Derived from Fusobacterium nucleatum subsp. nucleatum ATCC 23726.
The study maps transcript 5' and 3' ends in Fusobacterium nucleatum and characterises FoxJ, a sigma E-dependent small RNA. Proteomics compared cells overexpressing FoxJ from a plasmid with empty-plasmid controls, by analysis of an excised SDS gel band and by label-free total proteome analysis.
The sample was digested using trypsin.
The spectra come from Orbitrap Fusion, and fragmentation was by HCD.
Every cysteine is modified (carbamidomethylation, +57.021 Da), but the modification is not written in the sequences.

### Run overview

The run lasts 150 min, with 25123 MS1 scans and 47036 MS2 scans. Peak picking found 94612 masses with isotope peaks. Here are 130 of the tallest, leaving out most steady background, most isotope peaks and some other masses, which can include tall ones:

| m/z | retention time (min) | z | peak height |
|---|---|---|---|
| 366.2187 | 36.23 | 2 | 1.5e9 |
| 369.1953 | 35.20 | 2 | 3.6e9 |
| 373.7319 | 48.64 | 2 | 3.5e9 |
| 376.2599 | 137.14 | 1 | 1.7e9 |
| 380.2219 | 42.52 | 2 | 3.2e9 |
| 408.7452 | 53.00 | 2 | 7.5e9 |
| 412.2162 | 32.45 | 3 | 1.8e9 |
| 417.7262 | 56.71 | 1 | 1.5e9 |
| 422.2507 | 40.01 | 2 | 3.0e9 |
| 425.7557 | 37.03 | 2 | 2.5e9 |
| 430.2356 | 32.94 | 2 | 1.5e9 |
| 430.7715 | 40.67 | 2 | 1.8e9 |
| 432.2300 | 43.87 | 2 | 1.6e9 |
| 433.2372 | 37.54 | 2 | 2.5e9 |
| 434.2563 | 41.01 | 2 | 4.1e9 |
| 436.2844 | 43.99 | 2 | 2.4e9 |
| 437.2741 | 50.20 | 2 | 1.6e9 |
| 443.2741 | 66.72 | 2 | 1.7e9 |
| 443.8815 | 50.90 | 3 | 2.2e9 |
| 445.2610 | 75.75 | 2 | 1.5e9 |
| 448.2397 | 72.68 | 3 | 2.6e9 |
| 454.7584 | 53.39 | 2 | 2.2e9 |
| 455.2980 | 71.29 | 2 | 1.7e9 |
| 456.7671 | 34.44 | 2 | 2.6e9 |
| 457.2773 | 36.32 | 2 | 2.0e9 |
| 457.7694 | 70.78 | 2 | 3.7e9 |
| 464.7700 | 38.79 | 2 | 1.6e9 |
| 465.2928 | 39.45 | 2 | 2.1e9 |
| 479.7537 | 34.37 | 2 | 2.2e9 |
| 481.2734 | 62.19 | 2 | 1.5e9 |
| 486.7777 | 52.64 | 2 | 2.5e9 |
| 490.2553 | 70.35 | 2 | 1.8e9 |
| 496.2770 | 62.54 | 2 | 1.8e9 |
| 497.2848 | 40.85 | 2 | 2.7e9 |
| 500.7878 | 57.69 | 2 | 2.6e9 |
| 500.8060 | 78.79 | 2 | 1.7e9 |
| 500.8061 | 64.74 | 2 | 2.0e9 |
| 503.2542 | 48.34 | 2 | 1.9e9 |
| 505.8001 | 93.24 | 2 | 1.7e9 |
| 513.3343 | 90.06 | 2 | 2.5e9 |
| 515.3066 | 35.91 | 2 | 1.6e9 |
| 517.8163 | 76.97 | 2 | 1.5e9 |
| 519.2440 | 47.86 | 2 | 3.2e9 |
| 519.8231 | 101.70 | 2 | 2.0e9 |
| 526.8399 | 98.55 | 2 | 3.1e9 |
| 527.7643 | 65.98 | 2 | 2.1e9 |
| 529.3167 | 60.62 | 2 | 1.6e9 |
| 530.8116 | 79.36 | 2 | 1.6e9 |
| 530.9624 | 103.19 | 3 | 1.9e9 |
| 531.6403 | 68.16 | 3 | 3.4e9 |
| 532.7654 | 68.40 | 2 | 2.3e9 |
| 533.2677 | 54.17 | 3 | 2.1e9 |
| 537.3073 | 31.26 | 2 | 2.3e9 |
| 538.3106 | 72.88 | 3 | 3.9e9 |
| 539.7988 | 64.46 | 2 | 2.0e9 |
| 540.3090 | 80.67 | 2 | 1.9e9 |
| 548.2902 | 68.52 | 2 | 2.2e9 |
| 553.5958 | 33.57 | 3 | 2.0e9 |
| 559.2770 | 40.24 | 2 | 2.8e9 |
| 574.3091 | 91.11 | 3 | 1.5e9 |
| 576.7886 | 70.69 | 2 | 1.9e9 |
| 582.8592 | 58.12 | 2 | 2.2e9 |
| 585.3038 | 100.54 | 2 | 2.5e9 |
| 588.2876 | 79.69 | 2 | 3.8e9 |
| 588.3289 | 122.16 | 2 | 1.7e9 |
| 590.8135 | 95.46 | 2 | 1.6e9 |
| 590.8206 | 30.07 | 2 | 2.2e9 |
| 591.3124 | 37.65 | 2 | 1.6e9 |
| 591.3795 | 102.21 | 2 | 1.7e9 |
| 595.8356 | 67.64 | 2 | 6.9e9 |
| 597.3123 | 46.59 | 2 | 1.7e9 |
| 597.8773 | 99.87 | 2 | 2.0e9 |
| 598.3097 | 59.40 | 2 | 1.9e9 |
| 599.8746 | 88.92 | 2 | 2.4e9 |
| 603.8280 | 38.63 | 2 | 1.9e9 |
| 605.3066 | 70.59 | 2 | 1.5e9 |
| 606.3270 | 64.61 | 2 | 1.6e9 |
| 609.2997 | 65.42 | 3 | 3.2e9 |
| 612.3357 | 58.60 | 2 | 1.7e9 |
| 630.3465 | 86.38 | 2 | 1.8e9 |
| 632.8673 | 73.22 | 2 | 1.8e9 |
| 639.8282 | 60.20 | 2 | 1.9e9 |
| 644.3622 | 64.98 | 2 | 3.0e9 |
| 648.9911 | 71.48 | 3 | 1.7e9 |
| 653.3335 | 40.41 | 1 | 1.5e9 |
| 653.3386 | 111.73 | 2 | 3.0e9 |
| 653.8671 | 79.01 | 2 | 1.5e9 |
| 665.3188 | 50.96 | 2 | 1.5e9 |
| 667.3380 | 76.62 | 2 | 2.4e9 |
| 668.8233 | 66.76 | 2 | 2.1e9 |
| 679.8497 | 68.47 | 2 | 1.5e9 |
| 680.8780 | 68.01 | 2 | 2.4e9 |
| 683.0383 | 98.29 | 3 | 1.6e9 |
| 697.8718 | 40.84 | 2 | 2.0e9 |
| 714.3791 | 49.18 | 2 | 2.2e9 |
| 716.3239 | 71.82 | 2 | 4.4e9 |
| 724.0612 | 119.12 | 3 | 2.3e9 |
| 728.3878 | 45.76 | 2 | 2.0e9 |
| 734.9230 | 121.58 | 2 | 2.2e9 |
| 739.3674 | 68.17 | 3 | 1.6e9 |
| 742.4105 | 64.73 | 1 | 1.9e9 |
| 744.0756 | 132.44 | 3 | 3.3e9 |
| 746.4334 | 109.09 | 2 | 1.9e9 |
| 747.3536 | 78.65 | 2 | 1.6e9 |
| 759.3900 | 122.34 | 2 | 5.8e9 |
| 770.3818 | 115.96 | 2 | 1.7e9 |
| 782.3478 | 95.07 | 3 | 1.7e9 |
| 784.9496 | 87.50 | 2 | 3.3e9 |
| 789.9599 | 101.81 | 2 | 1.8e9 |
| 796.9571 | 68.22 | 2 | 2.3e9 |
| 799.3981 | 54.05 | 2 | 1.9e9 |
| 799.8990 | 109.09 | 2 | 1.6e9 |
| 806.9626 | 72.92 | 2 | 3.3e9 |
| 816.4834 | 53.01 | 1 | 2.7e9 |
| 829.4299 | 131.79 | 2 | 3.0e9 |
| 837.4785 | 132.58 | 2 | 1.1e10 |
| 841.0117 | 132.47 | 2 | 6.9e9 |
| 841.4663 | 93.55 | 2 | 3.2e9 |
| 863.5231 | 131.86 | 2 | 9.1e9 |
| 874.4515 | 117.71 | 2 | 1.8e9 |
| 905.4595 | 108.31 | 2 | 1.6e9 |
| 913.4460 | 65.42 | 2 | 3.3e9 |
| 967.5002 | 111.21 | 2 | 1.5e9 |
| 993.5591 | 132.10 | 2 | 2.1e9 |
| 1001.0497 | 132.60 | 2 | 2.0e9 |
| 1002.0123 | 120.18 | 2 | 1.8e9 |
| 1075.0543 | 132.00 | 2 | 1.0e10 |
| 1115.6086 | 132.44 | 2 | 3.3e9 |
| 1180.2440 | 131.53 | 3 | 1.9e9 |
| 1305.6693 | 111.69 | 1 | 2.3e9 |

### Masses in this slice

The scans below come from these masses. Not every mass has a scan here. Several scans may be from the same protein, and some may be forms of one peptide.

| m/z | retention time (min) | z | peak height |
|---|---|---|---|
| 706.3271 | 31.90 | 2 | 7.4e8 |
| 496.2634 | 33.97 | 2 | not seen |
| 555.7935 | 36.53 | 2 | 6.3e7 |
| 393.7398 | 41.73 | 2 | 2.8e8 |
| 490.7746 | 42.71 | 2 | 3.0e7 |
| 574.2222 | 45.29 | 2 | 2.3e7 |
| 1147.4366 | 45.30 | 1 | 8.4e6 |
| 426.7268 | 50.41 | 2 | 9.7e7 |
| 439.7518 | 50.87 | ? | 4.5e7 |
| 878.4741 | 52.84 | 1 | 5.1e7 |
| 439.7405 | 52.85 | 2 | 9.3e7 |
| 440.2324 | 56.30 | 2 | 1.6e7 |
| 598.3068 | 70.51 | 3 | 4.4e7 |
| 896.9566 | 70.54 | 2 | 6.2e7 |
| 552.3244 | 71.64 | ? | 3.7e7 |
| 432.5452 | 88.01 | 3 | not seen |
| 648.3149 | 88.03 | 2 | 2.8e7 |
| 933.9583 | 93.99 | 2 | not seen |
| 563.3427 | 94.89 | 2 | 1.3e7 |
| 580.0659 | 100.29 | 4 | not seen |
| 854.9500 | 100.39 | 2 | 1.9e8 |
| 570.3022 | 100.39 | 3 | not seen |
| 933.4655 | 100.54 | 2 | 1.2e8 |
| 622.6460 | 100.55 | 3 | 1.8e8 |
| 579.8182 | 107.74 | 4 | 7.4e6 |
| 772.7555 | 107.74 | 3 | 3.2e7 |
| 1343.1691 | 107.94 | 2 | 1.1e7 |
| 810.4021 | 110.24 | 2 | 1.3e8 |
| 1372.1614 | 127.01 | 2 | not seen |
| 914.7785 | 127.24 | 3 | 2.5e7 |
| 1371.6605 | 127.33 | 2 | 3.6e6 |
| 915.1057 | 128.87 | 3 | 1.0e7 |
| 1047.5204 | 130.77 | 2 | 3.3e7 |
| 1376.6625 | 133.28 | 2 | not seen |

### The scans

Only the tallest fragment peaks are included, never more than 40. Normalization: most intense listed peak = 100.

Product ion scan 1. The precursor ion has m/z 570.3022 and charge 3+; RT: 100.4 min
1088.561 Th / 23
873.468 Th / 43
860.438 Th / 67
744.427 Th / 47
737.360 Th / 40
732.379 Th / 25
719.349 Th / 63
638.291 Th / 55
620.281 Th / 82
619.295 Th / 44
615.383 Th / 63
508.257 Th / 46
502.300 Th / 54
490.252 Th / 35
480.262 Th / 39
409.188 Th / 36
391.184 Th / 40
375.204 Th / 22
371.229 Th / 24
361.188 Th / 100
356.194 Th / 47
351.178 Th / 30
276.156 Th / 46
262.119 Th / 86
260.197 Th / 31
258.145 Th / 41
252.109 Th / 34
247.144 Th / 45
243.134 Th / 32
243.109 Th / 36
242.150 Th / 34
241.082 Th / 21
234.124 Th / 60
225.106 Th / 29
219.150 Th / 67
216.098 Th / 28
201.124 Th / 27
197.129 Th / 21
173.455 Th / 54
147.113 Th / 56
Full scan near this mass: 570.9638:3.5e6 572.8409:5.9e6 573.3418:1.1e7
Fragment matches:
147.113 y1
260.197 y2
502.300 y4
615.383 y5
744.427 y6
873.468 y7
1088.561 y9
247.144 b2
361.188 b3
508.257 b4
371.229 y3-17
219.150 a2
480.262 a4
356.194 internal LNQ
375.204 internal NFI
409.188 internal FNF
ID: VFNFISQEELNQIK (confident)
Source protein: a variant or close relative of Glucose-6-phosphate isomerase (pgi, Q8RHH5)

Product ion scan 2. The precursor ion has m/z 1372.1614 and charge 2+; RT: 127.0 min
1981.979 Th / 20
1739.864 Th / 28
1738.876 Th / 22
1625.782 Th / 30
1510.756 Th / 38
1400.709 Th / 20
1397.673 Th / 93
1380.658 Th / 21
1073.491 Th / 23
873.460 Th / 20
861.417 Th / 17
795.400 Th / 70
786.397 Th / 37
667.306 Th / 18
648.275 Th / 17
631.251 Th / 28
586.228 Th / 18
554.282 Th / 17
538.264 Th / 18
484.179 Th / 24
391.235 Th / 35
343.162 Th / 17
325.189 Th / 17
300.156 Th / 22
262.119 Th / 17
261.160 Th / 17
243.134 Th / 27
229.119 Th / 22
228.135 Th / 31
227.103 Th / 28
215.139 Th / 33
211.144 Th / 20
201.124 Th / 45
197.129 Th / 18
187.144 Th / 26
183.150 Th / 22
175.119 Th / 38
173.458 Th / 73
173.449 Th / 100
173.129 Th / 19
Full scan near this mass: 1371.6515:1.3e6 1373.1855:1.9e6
Fragment matches:
175.119 y1
538.264 y4
667.306 y5
795.400 y6
1073.491 y8
1397.673 y11
1510.756 y12
1625.782 y13
1738.876 y14
1981.979 y16
648.275 b7
861.417 y14-17^2
484.179 b6-17
631.251 b7-17
325.189 internal PIN
ID: SGAGNNFLGWLDLPINYDKEEFSR isolated at M+1 (leaning) or SGAGNDFLGWLDLPINYDKEEFSR (doubtful)
Source protein: Glucose-6-phosphate isomerase (pgi, Q8RHH5), if the peptide is right

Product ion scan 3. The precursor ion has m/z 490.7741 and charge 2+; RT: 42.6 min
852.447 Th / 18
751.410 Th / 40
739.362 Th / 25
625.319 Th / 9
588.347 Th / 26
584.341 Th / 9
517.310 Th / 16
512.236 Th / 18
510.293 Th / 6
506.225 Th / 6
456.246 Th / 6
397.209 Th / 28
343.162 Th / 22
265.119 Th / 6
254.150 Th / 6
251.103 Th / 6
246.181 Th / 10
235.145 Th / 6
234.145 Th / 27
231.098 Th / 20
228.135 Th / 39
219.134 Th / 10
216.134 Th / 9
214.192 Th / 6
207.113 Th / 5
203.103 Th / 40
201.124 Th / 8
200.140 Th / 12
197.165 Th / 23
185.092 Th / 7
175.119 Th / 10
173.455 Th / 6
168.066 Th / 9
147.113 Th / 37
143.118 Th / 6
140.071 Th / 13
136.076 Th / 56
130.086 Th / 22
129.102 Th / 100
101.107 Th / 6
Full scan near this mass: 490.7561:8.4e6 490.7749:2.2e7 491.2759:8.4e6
Fragment matches:
147.113 y1
234.145 y2
397.209 y3
512.236 y4
625.319 y5
739.362 y6
852.447 y7
584.341 b5
129.102 y1-18
130.086 y1-17
216.134 y2-18
101.107 a1
214.192 a2
343.162 internal NLD
456.246 internal INLD
506.225 internal NLDY
136.076 Imm-Y
ID: KINLDYSK (confident)
Source protein: Glucose-6-phosphate isomerase (pgi, Q8RHH5)

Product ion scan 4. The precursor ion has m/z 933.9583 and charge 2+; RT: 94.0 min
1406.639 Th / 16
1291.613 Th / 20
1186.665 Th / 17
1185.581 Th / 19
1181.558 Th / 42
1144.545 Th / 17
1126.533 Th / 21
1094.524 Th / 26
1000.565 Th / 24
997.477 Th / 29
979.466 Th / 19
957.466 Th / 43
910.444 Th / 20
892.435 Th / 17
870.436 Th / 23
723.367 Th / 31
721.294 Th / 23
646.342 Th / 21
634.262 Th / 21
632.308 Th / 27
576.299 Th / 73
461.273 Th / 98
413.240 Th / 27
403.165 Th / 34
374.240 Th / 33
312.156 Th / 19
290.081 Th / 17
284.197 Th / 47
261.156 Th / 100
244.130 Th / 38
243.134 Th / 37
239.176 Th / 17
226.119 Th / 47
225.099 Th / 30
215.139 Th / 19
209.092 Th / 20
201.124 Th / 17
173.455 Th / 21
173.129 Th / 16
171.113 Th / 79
Fragment matches:
261.156 y2
374.240 y3
461.273 y4
576.299 y5
723.367 y6
870.436 y7
957.466 y8
1094.524 y9
1181.558 y10
171.113 b2
284.197 b3
413.240 b4
910.444 b8
997.477 b9
1144.545 b10
1291.613 b11
1406.639 b12
244.130 y2-17
892.435 b8-18
979.466 b9-18
1126.533 b10-18
173.129 internal LS-28
201.124 internal LS
215.139 internal IE-28
225.099 internal SH
243.134 internal IE
290.081 internal EC
403.165 internal IEC
ID: AVIECLSHSFFN[Deamidated]SLNK (confident)
Source protein: Glucose-6-phosphate isomerase (pgi, Q8RHH5)

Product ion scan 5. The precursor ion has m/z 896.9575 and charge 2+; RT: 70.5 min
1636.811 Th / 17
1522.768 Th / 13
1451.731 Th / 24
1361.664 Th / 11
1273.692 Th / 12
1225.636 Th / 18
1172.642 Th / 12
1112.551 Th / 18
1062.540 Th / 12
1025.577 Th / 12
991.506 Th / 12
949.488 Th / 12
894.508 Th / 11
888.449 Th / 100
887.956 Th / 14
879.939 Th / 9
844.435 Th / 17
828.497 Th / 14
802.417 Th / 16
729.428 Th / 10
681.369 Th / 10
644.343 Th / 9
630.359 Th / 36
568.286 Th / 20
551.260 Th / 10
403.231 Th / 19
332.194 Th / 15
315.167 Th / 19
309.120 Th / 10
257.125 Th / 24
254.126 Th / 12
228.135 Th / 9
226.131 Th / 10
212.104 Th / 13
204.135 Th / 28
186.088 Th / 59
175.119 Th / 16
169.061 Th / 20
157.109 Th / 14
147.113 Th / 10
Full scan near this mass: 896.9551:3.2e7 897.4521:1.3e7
Fragment matches:
175.119 y1
802.417 y8
949.488 y9
1112.551 y10
1225.636 y11
1451.731 y13
1522.768 y14
1636.811 y15
568.286 b5
681.369 b6
844.435 b7
991.506 b8
1062.540 b9
1361.664 b12
157.109 y1-18
254.126 b2-17
551.260 b5-17
887.956 p-18^2
888.449 p-17^2
186.088 internal NA
228.135 internal NI
257.125 internal AGQ
315.167 internal NIS
ID: RNAPEIYFAGQNISGR (tentative) or RNAPEIYFAGQNLSGR (tentative)
Source protein: Glucose-6-phosphate isomerase (pgi, Q8RHH5)

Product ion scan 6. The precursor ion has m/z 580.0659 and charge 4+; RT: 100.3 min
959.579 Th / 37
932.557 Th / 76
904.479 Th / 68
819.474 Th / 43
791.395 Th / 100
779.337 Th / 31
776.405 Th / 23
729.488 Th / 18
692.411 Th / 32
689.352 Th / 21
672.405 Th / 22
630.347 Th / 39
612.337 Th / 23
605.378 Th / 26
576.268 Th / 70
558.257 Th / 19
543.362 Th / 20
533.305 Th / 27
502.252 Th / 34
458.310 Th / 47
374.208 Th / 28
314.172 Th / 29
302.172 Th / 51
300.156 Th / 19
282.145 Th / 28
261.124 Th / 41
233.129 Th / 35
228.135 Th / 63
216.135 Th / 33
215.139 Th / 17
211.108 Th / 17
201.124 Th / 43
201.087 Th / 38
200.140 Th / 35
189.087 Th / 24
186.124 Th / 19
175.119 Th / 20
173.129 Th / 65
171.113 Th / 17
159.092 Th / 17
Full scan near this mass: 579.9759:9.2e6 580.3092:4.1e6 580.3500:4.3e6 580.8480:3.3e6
Fragment matches: -
ID: none found

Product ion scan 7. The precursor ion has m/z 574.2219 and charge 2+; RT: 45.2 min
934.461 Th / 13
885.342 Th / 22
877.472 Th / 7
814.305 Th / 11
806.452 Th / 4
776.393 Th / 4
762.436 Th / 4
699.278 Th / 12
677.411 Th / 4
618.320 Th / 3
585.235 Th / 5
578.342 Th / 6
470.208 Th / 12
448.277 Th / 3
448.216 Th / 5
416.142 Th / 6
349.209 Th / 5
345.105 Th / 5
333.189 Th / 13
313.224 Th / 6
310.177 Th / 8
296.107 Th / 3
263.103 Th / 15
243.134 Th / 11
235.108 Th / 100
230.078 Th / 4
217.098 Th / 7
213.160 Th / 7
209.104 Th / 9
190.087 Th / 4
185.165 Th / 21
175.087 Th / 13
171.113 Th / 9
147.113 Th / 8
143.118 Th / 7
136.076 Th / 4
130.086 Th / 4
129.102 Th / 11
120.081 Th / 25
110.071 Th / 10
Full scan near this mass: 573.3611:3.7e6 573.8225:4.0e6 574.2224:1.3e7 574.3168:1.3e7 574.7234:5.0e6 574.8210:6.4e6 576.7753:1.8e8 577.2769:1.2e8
Fragment matches:
147.113 y1
310.177 y2
470.208 y3
585.235 y4
699.278 y5
814.305 y6
885.342 y7
263.103 b2
129.102 y1-18
130.086 y1-17
235.108 a2
230.078 internal DN
345.105 internal DND
416.142 internal ADND
120.081 Imm-F
136.076 Imm-Y
ID: DFADNDCYK (confident)
Source protein: Glucose-6-phosphate isomerase (pgi, Q8RHH5)
Likely also present: VIGTGTGLDSAR, 2+, precursor 573.81. Ions: b2 213.160, y3 333.189, y4 448.216, y6 618.320, y8 776.393, y10 934.461

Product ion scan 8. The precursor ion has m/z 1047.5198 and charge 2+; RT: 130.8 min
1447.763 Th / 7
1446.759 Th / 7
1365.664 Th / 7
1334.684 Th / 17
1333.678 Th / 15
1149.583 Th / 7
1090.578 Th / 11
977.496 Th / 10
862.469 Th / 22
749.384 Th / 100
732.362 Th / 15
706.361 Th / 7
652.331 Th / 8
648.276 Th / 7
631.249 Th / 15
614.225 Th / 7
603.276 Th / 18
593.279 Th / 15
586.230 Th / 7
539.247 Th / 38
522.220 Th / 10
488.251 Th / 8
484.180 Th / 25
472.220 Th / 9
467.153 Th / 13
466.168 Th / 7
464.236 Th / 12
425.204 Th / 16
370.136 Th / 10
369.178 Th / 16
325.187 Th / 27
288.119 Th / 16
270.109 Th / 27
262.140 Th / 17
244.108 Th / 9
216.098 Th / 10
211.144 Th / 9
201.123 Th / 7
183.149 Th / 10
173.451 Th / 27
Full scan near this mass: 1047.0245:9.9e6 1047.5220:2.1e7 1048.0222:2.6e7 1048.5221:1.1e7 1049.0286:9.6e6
Fragment matches:
262.140 y2
425.204 y3
539.247 y4
652.331 y5
749.384 y6
862.469 y7
977.496 y8
1090.578 y9
1333.678 y11
1446.759 y12
216.098 b3
648.276 b7
522.220 y4-17
732.362 y6-17
370.136 b5-17
484.180 b6-17
631.249 b7-17
183.149 internal LP-28
211.144 internal LP
244.108 internal GW
325.187 internal PIN
472.220 internal GWLD
488.251 internal PINY
603.276 internal PINYD
1334.684 y11+i
1447.763 y12+i
ID: SGAGNNFLGWLDLPINYDK (confident)
Source protein: Glucose-6-phosphate isomerase (pgi, Q8RHH5)

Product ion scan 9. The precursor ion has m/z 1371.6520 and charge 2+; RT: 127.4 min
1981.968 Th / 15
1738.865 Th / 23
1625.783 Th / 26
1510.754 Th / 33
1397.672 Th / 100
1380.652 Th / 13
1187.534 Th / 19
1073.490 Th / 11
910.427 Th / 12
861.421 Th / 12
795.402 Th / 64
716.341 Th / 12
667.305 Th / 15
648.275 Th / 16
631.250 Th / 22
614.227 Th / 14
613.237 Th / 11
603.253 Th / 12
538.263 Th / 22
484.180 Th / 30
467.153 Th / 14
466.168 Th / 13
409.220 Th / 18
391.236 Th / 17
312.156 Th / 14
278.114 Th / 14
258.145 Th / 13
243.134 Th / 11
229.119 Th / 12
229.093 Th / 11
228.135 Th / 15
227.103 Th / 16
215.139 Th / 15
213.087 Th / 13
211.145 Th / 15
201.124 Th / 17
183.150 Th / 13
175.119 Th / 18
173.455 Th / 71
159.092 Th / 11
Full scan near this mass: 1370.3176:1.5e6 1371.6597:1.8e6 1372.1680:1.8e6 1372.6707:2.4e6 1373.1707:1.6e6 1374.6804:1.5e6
Relative to scan 8, the neutral mass is about 648.26 Da heavier. Shared peaks include that scan's b7. Shifted by that mass: that scan's y3 to 1073.490 (y8 here), y4 to 1187.534 (y9 here), y6 to 1397.672 (y11 here), y7 to 1510.754 (y12 here), y8 to 1625.783 (y13 here).
Fragment matches:
175.119 y1
409.220 y3
538.263 y4
667.305 y5
795.402 y6
910.427 y7
1073.490 y8
1187.534 y9
1397.672 y11
1510.754 y12
1625.783 y13
1738.865 y14
1981.968 y16
648.275 b7
1380.652 y11-17
861.421 y14-17^2
484.180 b6-17
631.250 b7-17
183.150 internal LP-28
201.124 internal LD-28
211.145 internal LP
228.135 internal IN
229.093 internal NN
229.119 internal LD
258.145 internal KE
278.114 internal NY
159.092 Imm-W
ID: SGAGNNFLGWLDLPINYDKEEFSR (fairly confident)
Source protein: Glucose-6-phosphate isomerase (pgi, Q8RHH5)

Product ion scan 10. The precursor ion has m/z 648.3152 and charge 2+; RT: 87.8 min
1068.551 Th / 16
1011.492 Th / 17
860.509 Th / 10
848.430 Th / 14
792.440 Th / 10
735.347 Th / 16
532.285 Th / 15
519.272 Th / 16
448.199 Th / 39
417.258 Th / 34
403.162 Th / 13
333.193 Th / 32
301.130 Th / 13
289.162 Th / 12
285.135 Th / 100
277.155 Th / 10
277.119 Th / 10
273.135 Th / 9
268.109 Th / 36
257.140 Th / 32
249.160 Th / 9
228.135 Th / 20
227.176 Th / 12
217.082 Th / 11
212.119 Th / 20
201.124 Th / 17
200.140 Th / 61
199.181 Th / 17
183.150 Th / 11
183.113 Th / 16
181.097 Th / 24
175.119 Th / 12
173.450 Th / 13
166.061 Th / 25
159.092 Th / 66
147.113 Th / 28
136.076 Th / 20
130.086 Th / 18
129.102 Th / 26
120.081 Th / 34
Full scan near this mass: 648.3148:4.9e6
Fragment matches:
147.113 y1
333.193 y2
519.272 y3
735.347 y5
848.430 y6
1011.492 y7
285.135 b2
448.199 b3
129.102 y1-18
130.086 y1-17
257.140 a2
183.113 internal IS-18
201.124 internal IS
217.082 internal SE
249.160 internal YI-28
273.135 internal HY-28
277.155 internal YI
301.130 internal HY
403.162 internal SEW
120.081 Imm-F
136.076 Imm-Y
159.092 Imm-W
ID: FHYISEWWK (confident)
Source protein: Glucose-6-phosphate isomerase (pgi, Q8RHH5)

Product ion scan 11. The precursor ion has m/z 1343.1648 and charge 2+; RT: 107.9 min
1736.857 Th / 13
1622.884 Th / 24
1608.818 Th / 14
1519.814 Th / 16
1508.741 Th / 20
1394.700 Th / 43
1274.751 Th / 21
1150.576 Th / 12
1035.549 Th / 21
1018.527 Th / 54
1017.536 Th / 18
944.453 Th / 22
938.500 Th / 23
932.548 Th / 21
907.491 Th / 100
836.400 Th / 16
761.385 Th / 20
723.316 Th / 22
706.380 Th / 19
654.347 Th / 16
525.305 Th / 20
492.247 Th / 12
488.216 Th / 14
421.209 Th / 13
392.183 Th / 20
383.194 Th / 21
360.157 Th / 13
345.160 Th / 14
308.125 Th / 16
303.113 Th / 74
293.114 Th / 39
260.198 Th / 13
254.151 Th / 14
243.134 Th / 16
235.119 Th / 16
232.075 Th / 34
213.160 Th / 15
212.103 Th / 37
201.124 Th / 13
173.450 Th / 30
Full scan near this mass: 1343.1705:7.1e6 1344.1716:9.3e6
Fragment matches:
525.305 y4
654.347 y5
907.491 y8
1035.549 y9
1150.576 y10
1394.700 y12
1508.741 y13
1736.857 y15
232.075 b2
303.113 b3
723.316 b7
836.400 b8
1017.536 y9-18
1018.527 y9-17
201.124 internal IS
212.103 internal NP
243.134 internal LE
254.151 internal PGV
308.125 internal SGY
345.160 internal CAI
360.157 internal PFD
383.194 internal PGVE
421.209 internal ISGY
488.216 internal PFDQ
ID: ACAISGYLLEVNPFDQPGVESYKK (confident)
Source protein: Glucose-6-phosphate isomerase (pgi, Q8RHH5)

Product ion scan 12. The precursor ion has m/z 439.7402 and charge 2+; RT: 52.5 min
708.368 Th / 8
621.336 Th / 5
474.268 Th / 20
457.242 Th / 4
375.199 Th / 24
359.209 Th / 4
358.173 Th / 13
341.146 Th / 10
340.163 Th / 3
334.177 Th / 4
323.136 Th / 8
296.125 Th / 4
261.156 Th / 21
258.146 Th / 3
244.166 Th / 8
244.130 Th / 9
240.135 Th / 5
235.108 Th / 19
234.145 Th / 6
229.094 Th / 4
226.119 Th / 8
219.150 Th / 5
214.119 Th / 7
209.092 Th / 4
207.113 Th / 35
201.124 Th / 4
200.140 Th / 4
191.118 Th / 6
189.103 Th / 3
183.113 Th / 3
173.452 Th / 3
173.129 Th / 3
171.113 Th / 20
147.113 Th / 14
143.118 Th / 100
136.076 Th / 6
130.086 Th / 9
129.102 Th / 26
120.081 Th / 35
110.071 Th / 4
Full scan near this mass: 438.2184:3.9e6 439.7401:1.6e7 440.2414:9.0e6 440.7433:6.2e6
Fragment matches:
147.113 y1
261.156 y2
375.199 y3
474.268 y4
621.336 y5
708.368 y6
171.113 b2
258.146 b3
129.102 y1-18
130.086 y1-17
244.130 y2-17
358.173 y3-17
457.242 y4-17
240.135 b3-18
143.118 a2
173.129 internal LS-28
183.113 internal LS-18
201.124 internal LS
207.113 internal SF-28
214.119 internal VN
229.094 internal NN
235.108 internal SF
334.177 internal SFV
120.081 Imm-F
ID: GLSFVNNK (confident)
Source protein: Glucose-6-phosphate isomerase (pgi, Q8RHH5)

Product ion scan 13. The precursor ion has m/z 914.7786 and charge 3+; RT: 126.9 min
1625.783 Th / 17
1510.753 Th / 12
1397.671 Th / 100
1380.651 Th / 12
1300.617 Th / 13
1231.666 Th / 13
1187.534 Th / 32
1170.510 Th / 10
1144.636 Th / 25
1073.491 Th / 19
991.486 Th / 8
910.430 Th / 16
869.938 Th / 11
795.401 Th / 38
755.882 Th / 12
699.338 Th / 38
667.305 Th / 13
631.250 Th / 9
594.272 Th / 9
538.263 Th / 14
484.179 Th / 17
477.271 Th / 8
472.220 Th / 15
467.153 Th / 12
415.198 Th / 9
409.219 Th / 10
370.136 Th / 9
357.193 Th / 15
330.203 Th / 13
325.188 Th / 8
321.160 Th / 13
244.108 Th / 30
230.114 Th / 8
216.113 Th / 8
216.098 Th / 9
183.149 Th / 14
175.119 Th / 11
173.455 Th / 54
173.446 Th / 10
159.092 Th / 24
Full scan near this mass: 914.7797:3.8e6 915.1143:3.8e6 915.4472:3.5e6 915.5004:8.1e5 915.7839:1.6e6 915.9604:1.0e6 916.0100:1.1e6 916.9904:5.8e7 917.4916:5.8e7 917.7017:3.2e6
Same neutral mass as scan 9, in a different charge state. The peaks in common include scan 9's y5, y6, y7, y8, y9, y11, y12 and y13.
Fragment matches:
175.119 y1
409.219 y3
538.263 y4
667.305 y5
795.401 y6
910.430 y7
1073.491 y8
1187.534 y9
594.272 y9^2
1300.617 y10
1397.671 y11
699.338 y11^2
1510.753 y12
755.882 y12^2
1625.783 y13
869.938 y14^2
991.486 y16^2
216.098 b3
1170.510 y9-17
1380.651 y11-17
370.136 b5-17
484.179 b6-17
631.250 b7-17
216.113 internal GW-28
244.108 internal GW
325.188 internal PIN
357.193 internal LGW
415.198 internal WLD
472.220 internal GWLD
159.092 Imm-W
ID: SGAGNNFLGWLDLPINYDKEEFSR (confident)
Source protein: Glucose-6-phosphate isomerase (pgi, Q8RHH5)

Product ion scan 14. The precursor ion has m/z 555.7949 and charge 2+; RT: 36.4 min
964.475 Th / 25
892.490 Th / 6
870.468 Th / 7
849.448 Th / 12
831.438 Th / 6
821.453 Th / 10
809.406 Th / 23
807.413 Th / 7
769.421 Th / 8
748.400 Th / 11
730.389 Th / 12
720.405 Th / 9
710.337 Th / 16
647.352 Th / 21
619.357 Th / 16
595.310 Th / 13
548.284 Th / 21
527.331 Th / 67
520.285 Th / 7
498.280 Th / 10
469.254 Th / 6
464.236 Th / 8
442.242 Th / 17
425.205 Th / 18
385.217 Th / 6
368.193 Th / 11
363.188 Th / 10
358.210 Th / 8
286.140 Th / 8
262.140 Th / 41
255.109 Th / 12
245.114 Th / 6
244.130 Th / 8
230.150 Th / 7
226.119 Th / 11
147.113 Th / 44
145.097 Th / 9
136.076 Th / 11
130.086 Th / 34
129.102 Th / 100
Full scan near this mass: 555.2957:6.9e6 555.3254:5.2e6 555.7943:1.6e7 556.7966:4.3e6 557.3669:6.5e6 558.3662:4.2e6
Fragment matches:
147.113 y1
262.140 y2
363.188 y3
464.236 y4
498.280 y8^2
385.217 b3
548.284 b4
647.352 b5
748.400 b6
849.448 b7
964.475 b8
129.102 y1-18
130.086 y1-17
244.130 y2-18
245.114 y2-17
255.109 b2-17
368.193 b3-17
730.389 b6-18
831.438 b7-18
520.285 a4
619.357 a5
720.405 a6
821.453 a7
136.076 Imm-Y
ID: DRIYVTTDK (confident)
Source protein: Glucose-6-phosphate isomerase (pgi, Q8RHH5)
Likely also present: ATKVDGIYDK, 2+, precursor 555.30. Ions: y3 425.205, y5 595.310, y6 710.337, y7 809.406

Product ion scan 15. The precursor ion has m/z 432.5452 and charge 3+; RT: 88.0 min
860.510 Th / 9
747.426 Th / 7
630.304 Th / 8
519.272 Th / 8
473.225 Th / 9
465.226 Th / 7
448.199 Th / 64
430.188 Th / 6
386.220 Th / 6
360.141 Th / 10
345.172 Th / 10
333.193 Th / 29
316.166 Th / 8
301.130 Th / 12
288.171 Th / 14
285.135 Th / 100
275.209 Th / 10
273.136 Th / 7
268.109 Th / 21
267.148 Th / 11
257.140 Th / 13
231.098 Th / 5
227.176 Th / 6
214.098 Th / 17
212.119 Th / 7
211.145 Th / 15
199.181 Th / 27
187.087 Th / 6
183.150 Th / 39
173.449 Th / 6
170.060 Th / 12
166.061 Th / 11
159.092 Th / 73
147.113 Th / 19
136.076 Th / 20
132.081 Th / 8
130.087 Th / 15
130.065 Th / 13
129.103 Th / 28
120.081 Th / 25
The same neutral mass as scan 10, in a different charge state and at about the same time. The peaks in common include that scan's b2, b3, y1, y2 and y3.
Fragment matches:
147.113 y1
333.193 y2
519.272 y3
285.135 b2
448.199 b3
129.103 y1-18
130.087 y1-17
316.166 y2-17
430.188 b3-18
630.304 b5-18
257.140 a2
273.136 internal HY-28
301.130 internal HY
120.081 Imm-F
136.076 Imm-Y
159.092 Imm-W
ID: FHYISEWWK (confident)
Source protein: Glucose-6-phosphate isomerase (pgi, Q8RHH5)

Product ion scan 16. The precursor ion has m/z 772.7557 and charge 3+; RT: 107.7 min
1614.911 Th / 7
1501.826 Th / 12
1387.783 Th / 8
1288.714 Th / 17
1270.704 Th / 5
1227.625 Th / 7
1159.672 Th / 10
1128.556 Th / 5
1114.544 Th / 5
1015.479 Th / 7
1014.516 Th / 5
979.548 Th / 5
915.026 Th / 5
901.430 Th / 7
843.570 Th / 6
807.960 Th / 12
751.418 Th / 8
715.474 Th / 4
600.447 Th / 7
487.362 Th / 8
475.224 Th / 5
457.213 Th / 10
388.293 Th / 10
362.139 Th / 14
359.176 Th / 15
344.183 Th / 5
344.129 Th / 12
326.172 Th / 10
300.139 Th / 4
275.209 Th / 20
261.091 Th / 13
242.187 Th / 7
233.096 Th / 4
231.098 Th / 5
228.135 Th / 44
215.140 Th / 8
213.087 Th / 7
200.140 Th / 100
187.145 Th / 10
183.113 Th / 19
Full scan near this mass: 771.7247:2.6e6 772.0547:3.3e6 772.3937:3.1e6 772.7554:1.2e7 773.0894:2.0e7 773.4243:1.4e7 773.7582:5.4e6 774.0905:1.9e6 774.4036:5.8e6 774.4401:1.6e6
Fragment matches:
275.209 y2
388.293 y3
487.362 y4
600.447 y5
715.474 y6
843.570 y7
1159.672 y10
1288.714 y11
1387.783 y12
1501.826 y13
751.418 y13^2
1614.911 y14
807.960 y14^2
915.026 y16^2
979.548 y17^2
228.135 b2
359.176 b3
1270.704 y11-18
200.140 a2
187.145 internal TI-28
213.087 internal ET-18
215.140 internal TI
231.098 internal ET
233.096 internal ME-28
242.187 internal IK
261.091 internal ME
326.172 internal ETI-18
344.129 internal MET-18
344.183 internal ETI
362.139 internal MET
475.224 internal LMET
ID: NLMETILNVENSDKDIVIKK (confident)
Source protein: Glucose-6-phosphate isomerase (pgi, Q8RHH5)

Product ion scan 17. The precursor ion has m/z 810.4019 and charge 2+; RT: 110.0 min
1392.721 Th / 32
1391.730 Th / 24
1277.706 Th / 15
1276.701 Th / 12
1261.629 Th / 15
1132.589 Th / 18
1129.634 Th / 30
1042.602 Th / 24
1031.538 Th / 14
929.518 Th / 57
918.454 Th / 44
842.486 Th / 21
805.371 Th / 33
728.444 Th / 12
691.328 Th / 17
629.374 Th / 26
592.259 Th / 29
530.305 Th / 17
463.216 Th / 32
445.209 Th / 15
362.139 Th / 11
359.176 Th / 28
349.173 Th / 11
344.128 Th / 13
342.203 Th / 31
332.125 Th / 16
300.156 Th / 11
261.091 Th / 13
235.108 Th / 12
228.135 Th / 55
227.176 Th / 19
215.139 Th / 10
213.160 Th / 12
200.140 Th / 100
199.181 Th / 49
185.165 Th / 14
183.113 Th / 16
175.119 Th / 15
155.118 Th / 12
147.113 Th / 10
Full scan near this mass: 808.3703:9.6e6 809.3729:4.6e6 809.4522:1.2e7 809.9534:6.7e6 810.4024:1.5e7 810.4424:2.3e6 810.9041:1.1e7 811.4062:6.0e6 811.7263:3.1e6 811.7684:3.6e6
Compared with scan 16, this peptide measures about 696.46 Da lighter. Shared peaks include that scan's b2 and b3. Moved by the same mass: that scan's y7 to 147.113 (y1 here), y10 to 463.216 (y4 here), y11 to 592.259 (y5 here), y12 to 691.328 (y6 here), y13 to 805.371 (y7 here).
Fragment matches:
147.113 y1
349.173 y3
463.216 y4
592.259 y5
691.328 y6
805.371 y7
918.454 y8
1031.538 y9
1132.589 y10
1261.629 y11
228.135 b2
359.176 b3
445.209 y4-18
200.140 a2
199.181 internal IL-28
215.139 internal TI
227.176 internal IL
261.091 internal ME
344.128 internal MET-18
362.139 internal MET
ID: NLMETILNVENSDK (confident)
Source protein: Glucose-6-phosphate isomerase (pgi, Q8RHH5)

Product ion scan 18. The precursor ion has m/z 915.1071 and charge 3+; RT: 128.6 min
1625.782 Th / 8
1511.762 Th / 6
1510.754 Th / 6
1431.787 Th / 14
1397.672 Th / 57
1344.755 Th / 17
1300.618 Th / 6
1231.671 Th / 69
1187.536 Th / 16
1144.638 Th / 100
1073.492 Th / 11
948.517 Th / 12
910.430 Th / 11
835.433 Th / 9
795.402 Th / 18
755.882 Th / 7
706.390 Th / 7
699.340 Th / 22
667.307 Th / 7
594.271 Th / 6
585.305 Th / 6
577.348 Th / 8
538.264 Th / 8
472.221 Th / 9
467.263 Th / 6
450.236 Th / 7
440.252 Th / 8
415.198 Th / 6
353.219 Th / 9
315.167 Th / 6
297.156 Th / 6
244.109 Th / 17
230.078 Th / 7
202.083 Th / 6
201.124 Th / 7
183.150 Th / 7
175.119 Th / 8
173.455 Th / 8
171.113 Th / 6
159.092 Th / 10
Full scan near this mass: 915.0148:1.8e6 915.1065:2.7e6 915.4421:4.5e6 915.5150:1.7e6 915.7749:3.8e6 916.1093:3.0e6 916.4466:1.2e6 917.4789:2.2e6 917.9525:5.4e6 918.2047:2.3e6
Fragment matches:
175.119 y1
538.264 y4
667.307 y5
795.402 y6
910.430 y7
1073.492 y8
1187.536 y9
594.271 y9^2
1300.618 y10
1397.672 y11
699.340 y11^2
1510.754 y12
755.882 y12^2
1625.782 y13
415.198 internal WLD
472.221 internal GWLD
159.092 Imm-W
1511.762 y12+i
ID: SGAGNDFLGWLDLPINYDKEEFSR (fairly confident)
Source protein: Glucose-6-phosphate isomerase (pgi, Q8RHH5) (or a close relative)
Likely also present: IGLNSLSPVLEEAAFLR, 2+, precursor 915.02. Ions: b2 171.113, y5 577.348, y6 706.390, y7 835.433, y8 948.517, y10 1144.638, y11 1231.671, y12 1344.755, y13 1431.787

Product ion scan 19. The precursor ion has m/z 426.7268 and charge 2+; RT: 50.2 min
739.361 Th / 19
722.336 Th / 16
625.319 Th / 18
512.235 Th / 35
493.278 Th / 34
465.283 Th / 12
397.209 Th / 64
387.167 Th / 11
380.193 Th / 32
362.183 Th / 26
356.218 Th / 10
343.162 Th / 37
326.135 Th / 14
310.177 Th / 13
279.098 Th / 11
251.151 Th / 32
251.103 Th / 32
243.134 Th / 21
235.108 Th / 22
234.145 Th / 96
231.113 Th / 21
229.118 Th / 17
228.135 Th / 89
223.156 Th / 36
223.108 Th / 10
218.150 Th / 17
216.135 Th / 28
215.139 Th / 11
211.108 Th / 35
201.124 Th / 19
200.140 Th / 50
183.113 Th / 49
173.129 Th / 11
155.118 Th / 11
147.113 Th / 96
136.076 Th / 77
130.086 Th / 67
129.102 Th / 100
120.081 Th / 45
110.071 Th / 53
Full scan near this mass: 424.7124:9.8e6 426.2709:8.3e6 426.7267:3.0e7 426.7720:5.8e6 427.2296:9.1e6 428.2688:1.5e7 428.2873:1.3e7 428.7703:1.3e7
Compared with scan 3, the neutral mass is about 128.09 Da lighter. Shared peaks include that scan's y1, y2, y3, y4, y5 and y6.
Fragment matches:
147.113 y1
234.145 y2
397.209 y3
512.235 y4
625.319 y5
739.361 y6
228.135 b2
129.102 y1-18
130.086 y1-17
216.135 y2-18
722.336 y6-17
211.108 b2-17
200.140 a2
201.124 internal LD-28
223.108 internal YS-28
229.118 internal LD
251.103 internal YS
279.098 internal DY
343.162 internal NLD
136.076 Imm-Y
ID: INLDYSK (leaning) or LNIDYSK (doubtful)
Source protein: Glucose-6-phosphate isomerase (pgi, Q8RHH5)

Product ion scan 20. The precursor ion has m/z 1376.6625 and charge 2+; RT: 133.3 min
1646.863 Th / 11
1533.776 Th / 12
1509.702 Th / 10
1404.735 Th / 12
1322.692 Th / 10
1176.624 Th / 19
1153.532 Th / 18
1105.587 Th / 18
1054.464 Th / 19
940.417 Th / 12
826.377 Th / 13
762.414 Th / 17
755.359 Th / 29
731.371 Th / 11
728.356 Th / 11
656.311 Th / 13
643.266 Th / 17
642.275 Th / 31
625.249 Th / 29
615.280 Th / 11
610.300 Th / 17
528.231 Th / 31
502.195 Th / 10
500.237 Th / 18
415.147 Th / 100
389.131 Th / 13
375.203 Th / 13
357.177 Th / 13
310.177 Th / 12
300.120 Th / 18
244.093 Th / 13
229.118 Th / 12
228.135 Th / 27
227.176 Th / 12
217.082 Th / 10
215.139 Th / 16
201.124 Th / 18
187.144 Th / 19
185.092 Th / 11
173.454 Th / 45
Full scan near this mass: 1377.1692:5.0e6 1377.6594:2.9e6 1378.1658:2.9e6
Fragment matches:
310.177 y2
610.300 y4
826.377 y6
940.417 y7
1054.464 y8
1153.532 y9
1509.702 y12
755.359 y12^2
229.118 b2
528.231 b5
625.249 b6-18
201.124 a2
500.237 a5
300.120 internal PSD
357.177 internal INE
375.203 internal NIF
415.147 internal PSDD
642.275 internal PSDDIN
ID: DLPSDDINIFINEIVNNSENWYK (fairly confident)
Source protein: Uncharacterized protein (HMPREF0397_1285, D5RDK0)

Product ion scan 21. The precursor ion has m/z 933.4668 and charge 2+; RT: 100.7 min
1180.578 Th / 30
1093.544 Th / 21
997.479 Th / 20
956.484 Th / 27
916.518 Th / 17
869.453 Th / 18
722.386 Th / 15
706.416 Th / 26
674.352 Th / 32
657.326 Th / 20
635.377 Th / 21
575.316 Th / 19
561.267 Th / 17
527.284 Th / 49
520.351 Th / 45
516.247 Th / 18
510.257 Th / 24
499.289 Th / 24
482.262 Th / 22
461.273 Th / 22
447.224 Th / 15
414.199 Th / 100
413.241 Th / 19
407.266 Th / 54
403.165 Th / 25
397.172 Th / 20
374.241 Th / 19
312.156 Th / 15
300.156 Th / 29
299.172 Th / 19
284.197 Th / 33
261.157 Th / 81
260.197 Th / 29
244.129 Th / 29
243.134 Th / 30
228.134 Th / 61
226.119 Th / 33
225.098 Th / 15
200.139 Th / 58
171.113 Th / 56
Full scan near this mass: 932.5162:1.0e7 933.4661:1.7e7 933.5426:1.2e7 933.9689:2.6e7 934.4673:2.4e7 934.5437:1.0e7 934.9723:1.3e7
Relative to scan 4, this peptide measures about 0.98 Da lighter. Recurring here: scan 4's b2, b3, b4, b9, y2, y3 and y4. Moved by the same mass: that scan's y5 to 575.316, y6 to 722.386, y7 to 869.453, y8 to 956.484, y9 to 1093.544.
Fragment matches:
261.157 y2
374.241 y3
461.273 y4
575.316 y5
722.386 y6
869.453 y7
956.484 y8
1093.544 y9
1180.578 y10
171.113 b2
284.197 b3
413.241 b4
997.479 b9
244.129 y2-17
403.165 internal IEC
516.247 internal IECL
ID: AVIECLSHSFFNSLNK (confident)
Source protein: Glucose-6-phosphate isomerase (pgi, Q8RHH5)

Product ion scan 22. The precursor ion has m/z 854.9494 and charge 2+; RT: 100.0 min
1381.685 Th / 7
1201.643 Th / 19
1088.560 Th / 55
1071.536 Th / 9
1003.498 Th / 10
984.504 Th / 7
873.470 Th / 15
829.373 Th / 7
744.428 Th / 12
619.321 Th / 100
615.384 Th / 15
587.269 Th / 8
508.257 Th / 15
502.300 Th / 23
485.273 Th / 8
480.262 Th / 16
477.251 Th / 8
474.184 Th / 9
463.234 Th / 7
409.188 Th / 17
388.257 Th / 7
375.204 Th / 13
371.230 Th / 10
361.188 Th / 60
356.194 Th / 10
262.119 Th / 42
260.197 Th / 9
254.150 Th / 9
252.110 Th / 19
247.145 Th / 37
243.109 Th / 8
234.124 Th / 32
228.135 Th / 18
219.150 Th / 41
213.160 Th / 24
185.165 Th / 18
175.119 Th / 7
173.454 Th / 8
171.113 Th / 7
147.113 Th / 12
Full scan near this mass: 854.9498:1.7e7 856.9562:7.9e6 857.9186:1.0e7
The same neutral mass as scan 1, in a different charge state and at about the same time. Recurring here: that scan's b4, y1, y2, y4, y5, y6, y7 and y9.
Fragment matches:
147.113 y1
260.197 y2
388.257 y3
502.300 y4
615.384 y5
744.428 y6
873.470 y7
1088.560 y9
1201.643 y10
247.145 b2
361.188 b3
508.257 b4
371.230 y3-17
485.273 y4-17
984.504 y8-17
1071.536 y9-17
219.150 a2
480.262 a4
228.135 internal LN
234.124 internal FN-28
243.109 internal NQ
262.119 internal FN
356.194 internal LNQ
375.204 internal NFI
409.188 internal FNF
474.184 internal SQEE
ID: VFNFISQEELNQIK (confident)
Source protein: a variant or close relative of Glucose-6-phosphate isomerase (pgi, Q8RHH5)

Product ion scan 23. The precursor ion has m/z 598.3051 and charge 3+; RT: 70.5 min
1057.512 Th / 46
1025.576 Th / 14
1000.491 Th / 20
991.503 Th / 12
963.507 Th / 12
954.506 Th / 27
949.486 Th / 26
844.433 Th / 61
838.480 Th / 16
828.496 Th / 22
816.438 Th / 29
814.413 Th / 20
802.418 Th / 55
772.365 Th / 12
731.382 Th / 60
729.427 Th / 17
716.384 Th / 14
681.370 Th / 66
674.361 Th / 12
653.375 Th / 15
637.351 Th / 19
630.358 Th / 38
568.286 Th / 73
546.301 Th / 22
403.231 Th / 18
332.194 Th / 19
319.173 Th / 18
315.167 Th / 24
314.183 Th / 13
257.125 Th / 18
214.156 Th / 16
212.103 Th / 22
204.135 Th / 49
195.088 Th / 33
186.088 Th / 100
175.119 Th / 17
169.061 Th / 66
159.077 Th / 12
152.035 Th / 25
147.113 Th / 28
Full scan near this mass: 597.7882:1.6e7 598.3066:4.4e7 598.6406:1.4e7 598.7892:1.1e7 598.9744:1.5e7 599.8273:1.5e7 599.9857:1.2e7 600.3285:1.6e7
Fragment matches:
175.119 y1
319.173 y3
546.301 y5
674.361 y6
731.382 y7
802.418 y8
949.486 y9
568.286 b5
681.370 b6
844.433 b7
991.503 b8
653.375 a6
816.438 a7
963.507 a8
257.125 internal AGQ
315.167 internal NIS
ID: RNAPEIYFAGQNISGR (tentative) or RNAPEIYFAGQNLSGR (tentative)
Source protein: Glucose-6-phosphate isomerase (pgi, Q8RHH5)

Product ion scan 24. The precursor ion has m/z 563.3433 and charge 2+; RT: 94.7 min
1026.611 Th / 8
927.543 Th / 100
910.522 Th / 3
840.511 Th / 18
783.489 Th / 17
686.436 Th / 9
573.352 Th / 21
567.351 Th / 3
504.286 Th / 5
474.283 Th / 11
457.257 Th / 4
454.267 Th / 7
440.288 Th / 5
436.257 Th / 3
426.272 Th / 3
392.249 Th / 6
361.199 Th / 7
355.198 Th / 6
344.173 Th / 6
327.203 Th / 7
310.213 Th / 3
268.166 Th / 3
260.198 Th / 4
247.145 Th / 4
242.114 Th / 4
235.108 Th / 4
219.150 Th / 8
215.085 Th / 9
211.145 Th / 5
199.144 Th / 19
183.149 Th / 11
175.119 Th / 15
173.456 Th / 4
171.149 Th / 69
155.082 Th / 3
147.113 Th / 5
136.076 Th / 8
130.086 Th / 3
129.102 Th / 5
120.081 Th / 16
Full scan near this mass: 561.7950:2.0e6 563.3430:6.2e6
Fragment matches:
175.119 y1
361.199 y2
474.283 y3
573.352 y4
686.436 y5
783.489 y6
392.249 y6^2
840.511 y7
927.543 y8
1026.611 y9
199.144 b2
344.173 y2-17
457.257 y3-17
910.522 y8-17
268.166 b3-18
171.149 a2
155.082 internal GP
183.149 internal PI-28
211.145 internal PI
242.114 internal SGP
310.213 internal PIV
355.198 internal SGPI
ID: VVSGPIVLWR (confident)
Source protein: MBOAT family protein (HMPREF0397_1938, D5RFF3)

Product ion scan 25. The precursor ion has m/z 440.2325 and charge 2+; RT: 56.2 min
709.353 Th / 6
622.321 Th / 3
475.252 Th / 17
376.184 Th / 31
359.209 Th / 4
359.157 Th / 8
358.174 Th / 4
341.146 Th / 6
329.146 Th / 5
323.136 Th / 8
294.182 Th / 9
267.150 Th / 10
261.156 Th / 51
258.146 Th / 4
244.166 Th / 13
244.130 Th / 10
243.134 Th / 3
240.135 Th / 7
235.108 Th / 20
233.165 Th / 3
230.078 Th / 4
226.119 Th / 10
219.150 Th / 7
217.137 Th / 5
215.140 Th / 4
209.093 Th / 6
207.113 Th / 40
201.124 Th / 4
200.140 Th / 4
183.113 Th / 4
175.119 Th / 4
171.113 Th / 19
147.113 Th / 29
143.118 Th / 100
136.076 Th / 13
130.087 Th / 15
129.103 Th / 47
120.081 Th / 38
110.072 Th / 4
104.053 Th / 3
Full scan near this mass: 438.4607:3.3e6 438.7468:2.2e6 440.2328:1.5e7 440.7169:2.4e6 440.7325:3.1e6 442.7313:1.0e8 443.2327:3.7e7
Compared with scan 12, the neutral mass is about 0.98 Da heavier. Recurring here: that scan's b2, b3, y1 and y2. Shifted by that mass: scan 12's y3 to 376.184, y4 to 475.252, y5 to 622.321, y6 to 709.353.
Fragment matches:
147.113 y1
261.156 y2
376.184 y3
475.252 y4
622.321 y5
709.353 y6
171.113 b2
258.146 b3
129.103 y1-18
130.087 y1-17
244.130 y2-17
358.174 y3-18
359.157 y3-17
240.135 b3-18
143.118 a2
183.113 internal LS-18
201.124 internal LS
207.113 internal SF-28
230.078 internal N[Deamidated]N
235.108 internal SF
329.146 internal VN[Deamidated]N
120.081 Imm-F
ID: GLSFVN[Deamidated]NK (fairly confident)
Source protein: Glucose-6-phosphate isomerase (pgi, Q8RHH5)

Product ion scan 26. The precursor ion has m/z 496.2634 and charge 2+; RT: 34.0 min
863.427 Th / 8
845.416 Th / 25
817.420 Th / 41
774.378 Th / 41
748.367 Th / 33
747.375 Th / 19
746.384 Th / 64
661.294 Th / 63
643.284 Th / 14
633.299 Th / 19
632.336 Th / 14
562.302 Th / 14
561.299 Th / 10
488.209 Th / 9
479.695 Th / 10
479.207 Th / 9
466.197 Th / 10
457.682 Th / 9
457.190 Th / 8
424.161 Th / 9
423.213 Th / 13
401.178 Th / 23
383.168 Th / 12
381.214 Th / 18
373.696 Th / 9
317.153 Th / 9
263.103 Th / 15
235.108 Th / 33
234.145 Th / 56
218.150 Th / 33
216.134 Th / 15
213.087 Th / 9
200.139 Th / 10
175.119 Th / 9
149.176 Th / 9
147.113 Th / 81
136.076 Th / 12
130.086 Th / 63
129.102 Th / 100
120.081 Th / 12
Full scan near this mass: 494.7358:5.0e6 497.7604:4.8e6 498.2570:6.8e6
Fragment matches:
147.113 y1
218.150 y2
401.178 b3
661.294 b5
774.378 b6
845.416 b7
423.213 b7^2
129.102 y1-18
130.086 y1-17
200.139 y2-18
383.168 b3-18
643.284 b5-18
633.299 a5
746.384 a6
817.420 a7
136.076 Imm-Y
ID: EDRPYLAK (confident)
Source protein: Ethanolamine utilization protein, EutH (eutH, D5RF28)

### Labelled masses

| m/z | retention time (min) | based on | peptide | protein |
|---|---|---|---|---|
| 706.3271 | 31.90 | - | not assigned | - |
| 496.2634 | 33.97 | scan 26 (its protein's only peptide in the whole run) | EDRPYLAK | eutH (rests on one peptide) |
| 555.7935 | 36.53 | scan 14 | DRIYVTTDK | pgi |
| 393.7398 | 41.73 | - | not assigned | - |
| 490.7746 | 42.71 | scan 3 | KINLDYSK | pgi |
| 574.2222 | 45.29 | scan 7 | DFADNDCYK | pgi |
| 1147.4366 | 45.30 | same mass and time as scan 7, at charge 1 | DFADNDCYK | pgi |
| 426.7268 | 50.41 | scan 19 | INLDYSK (I or L uncertain) | pgi |
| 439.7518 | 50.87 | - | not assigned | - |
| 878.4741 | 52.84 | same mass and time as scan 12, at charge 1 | GLSFVNNK | pgi |
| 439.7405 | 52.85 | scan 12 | GLSFVNNK | pgi |
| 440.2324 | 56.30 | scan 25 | GLSFVN[Deamidated]NK | pgi |
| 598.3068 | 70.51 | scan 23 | RNAPEIYFAGQNISGR (I or L uncertain) | pgi |
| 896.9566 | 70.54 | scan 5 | RNAPEIYFAGQNISGR (I or L uncertain) | pgi |
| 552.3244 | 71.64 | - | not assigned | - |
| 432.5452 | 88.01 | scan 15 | FHYISEWWK | pgi |
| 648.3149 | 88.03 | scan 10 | FHYISEWWK | pgi |
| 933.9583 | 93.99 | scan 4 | AVIECLSHSFFN[Deamidated]SLNK | pgi |
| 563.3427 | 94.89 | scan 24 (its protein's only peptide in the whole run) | VVSGPIVLWR | MBOAT family protein (D5RFF3) (rests on one peptide) |
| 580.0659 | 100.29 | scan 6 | not assigned | - |
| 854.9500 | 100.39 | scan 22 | VFNFISQEELNQIK | a variant or close relative of pgi |
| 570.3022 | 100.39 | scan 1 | VFNFISQEELNQIK | a variant or close relative of pgi |
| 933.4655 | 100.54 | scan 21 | AVIECLSHSFFNSLNK | pgi |
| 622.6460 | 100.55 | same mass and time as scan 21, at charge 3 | AVIECLSHSFFNSLNK | pgi |
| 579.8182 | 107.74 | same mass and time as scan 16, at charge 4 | NLMETILNVENSDKDIVIKK | pgi |
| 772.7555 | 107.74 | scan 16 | NLMETILNVENSDKDIVIKK | pgi |
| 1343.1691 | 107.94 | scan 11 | ACAISGYLLEVNPFDQPGVESYKK | pgi |
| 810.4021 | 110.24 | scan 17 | NLMETILNVENSDK | pgi |
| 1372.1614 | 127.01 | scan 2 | SGAGNNFLGWLDLPINYDKEEFSR isolated at M+1 (uncertain) | pgi, if the peptide is right |
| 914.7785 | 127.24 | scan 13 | SGAGNNFLGWLDLPINYDKEEFSR | pgi |
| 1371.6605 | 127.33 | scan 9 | SGAGNNFLGWLDLPINYDKEEFSR | pgi |
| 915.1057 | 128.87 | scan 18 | SGAGNDFLGWLDLPINYDKEEFSR | pgi (or a close relative) |
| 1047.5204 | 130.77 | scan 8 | SGAGNNFLGWLDLPINYDK | pgi |
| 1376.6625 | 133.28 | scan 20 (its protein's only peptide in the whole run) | DLPSDDINIFINEIVNNSENWYK | Uncharacterized protein (D5RDK0) (rests on one peptide) |

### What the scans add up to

- Scans 1, 3, 4, 5, 7, 8, 9, 10, 11, 12, 13, 14, 15, 16, 17, 18, 19, 21, 22, 23 and 25: 15 peptides of Glucose-6-phosphate isomerase (pgi, Q8RHH5) or of its close relatives. Scan 2 may belong here too.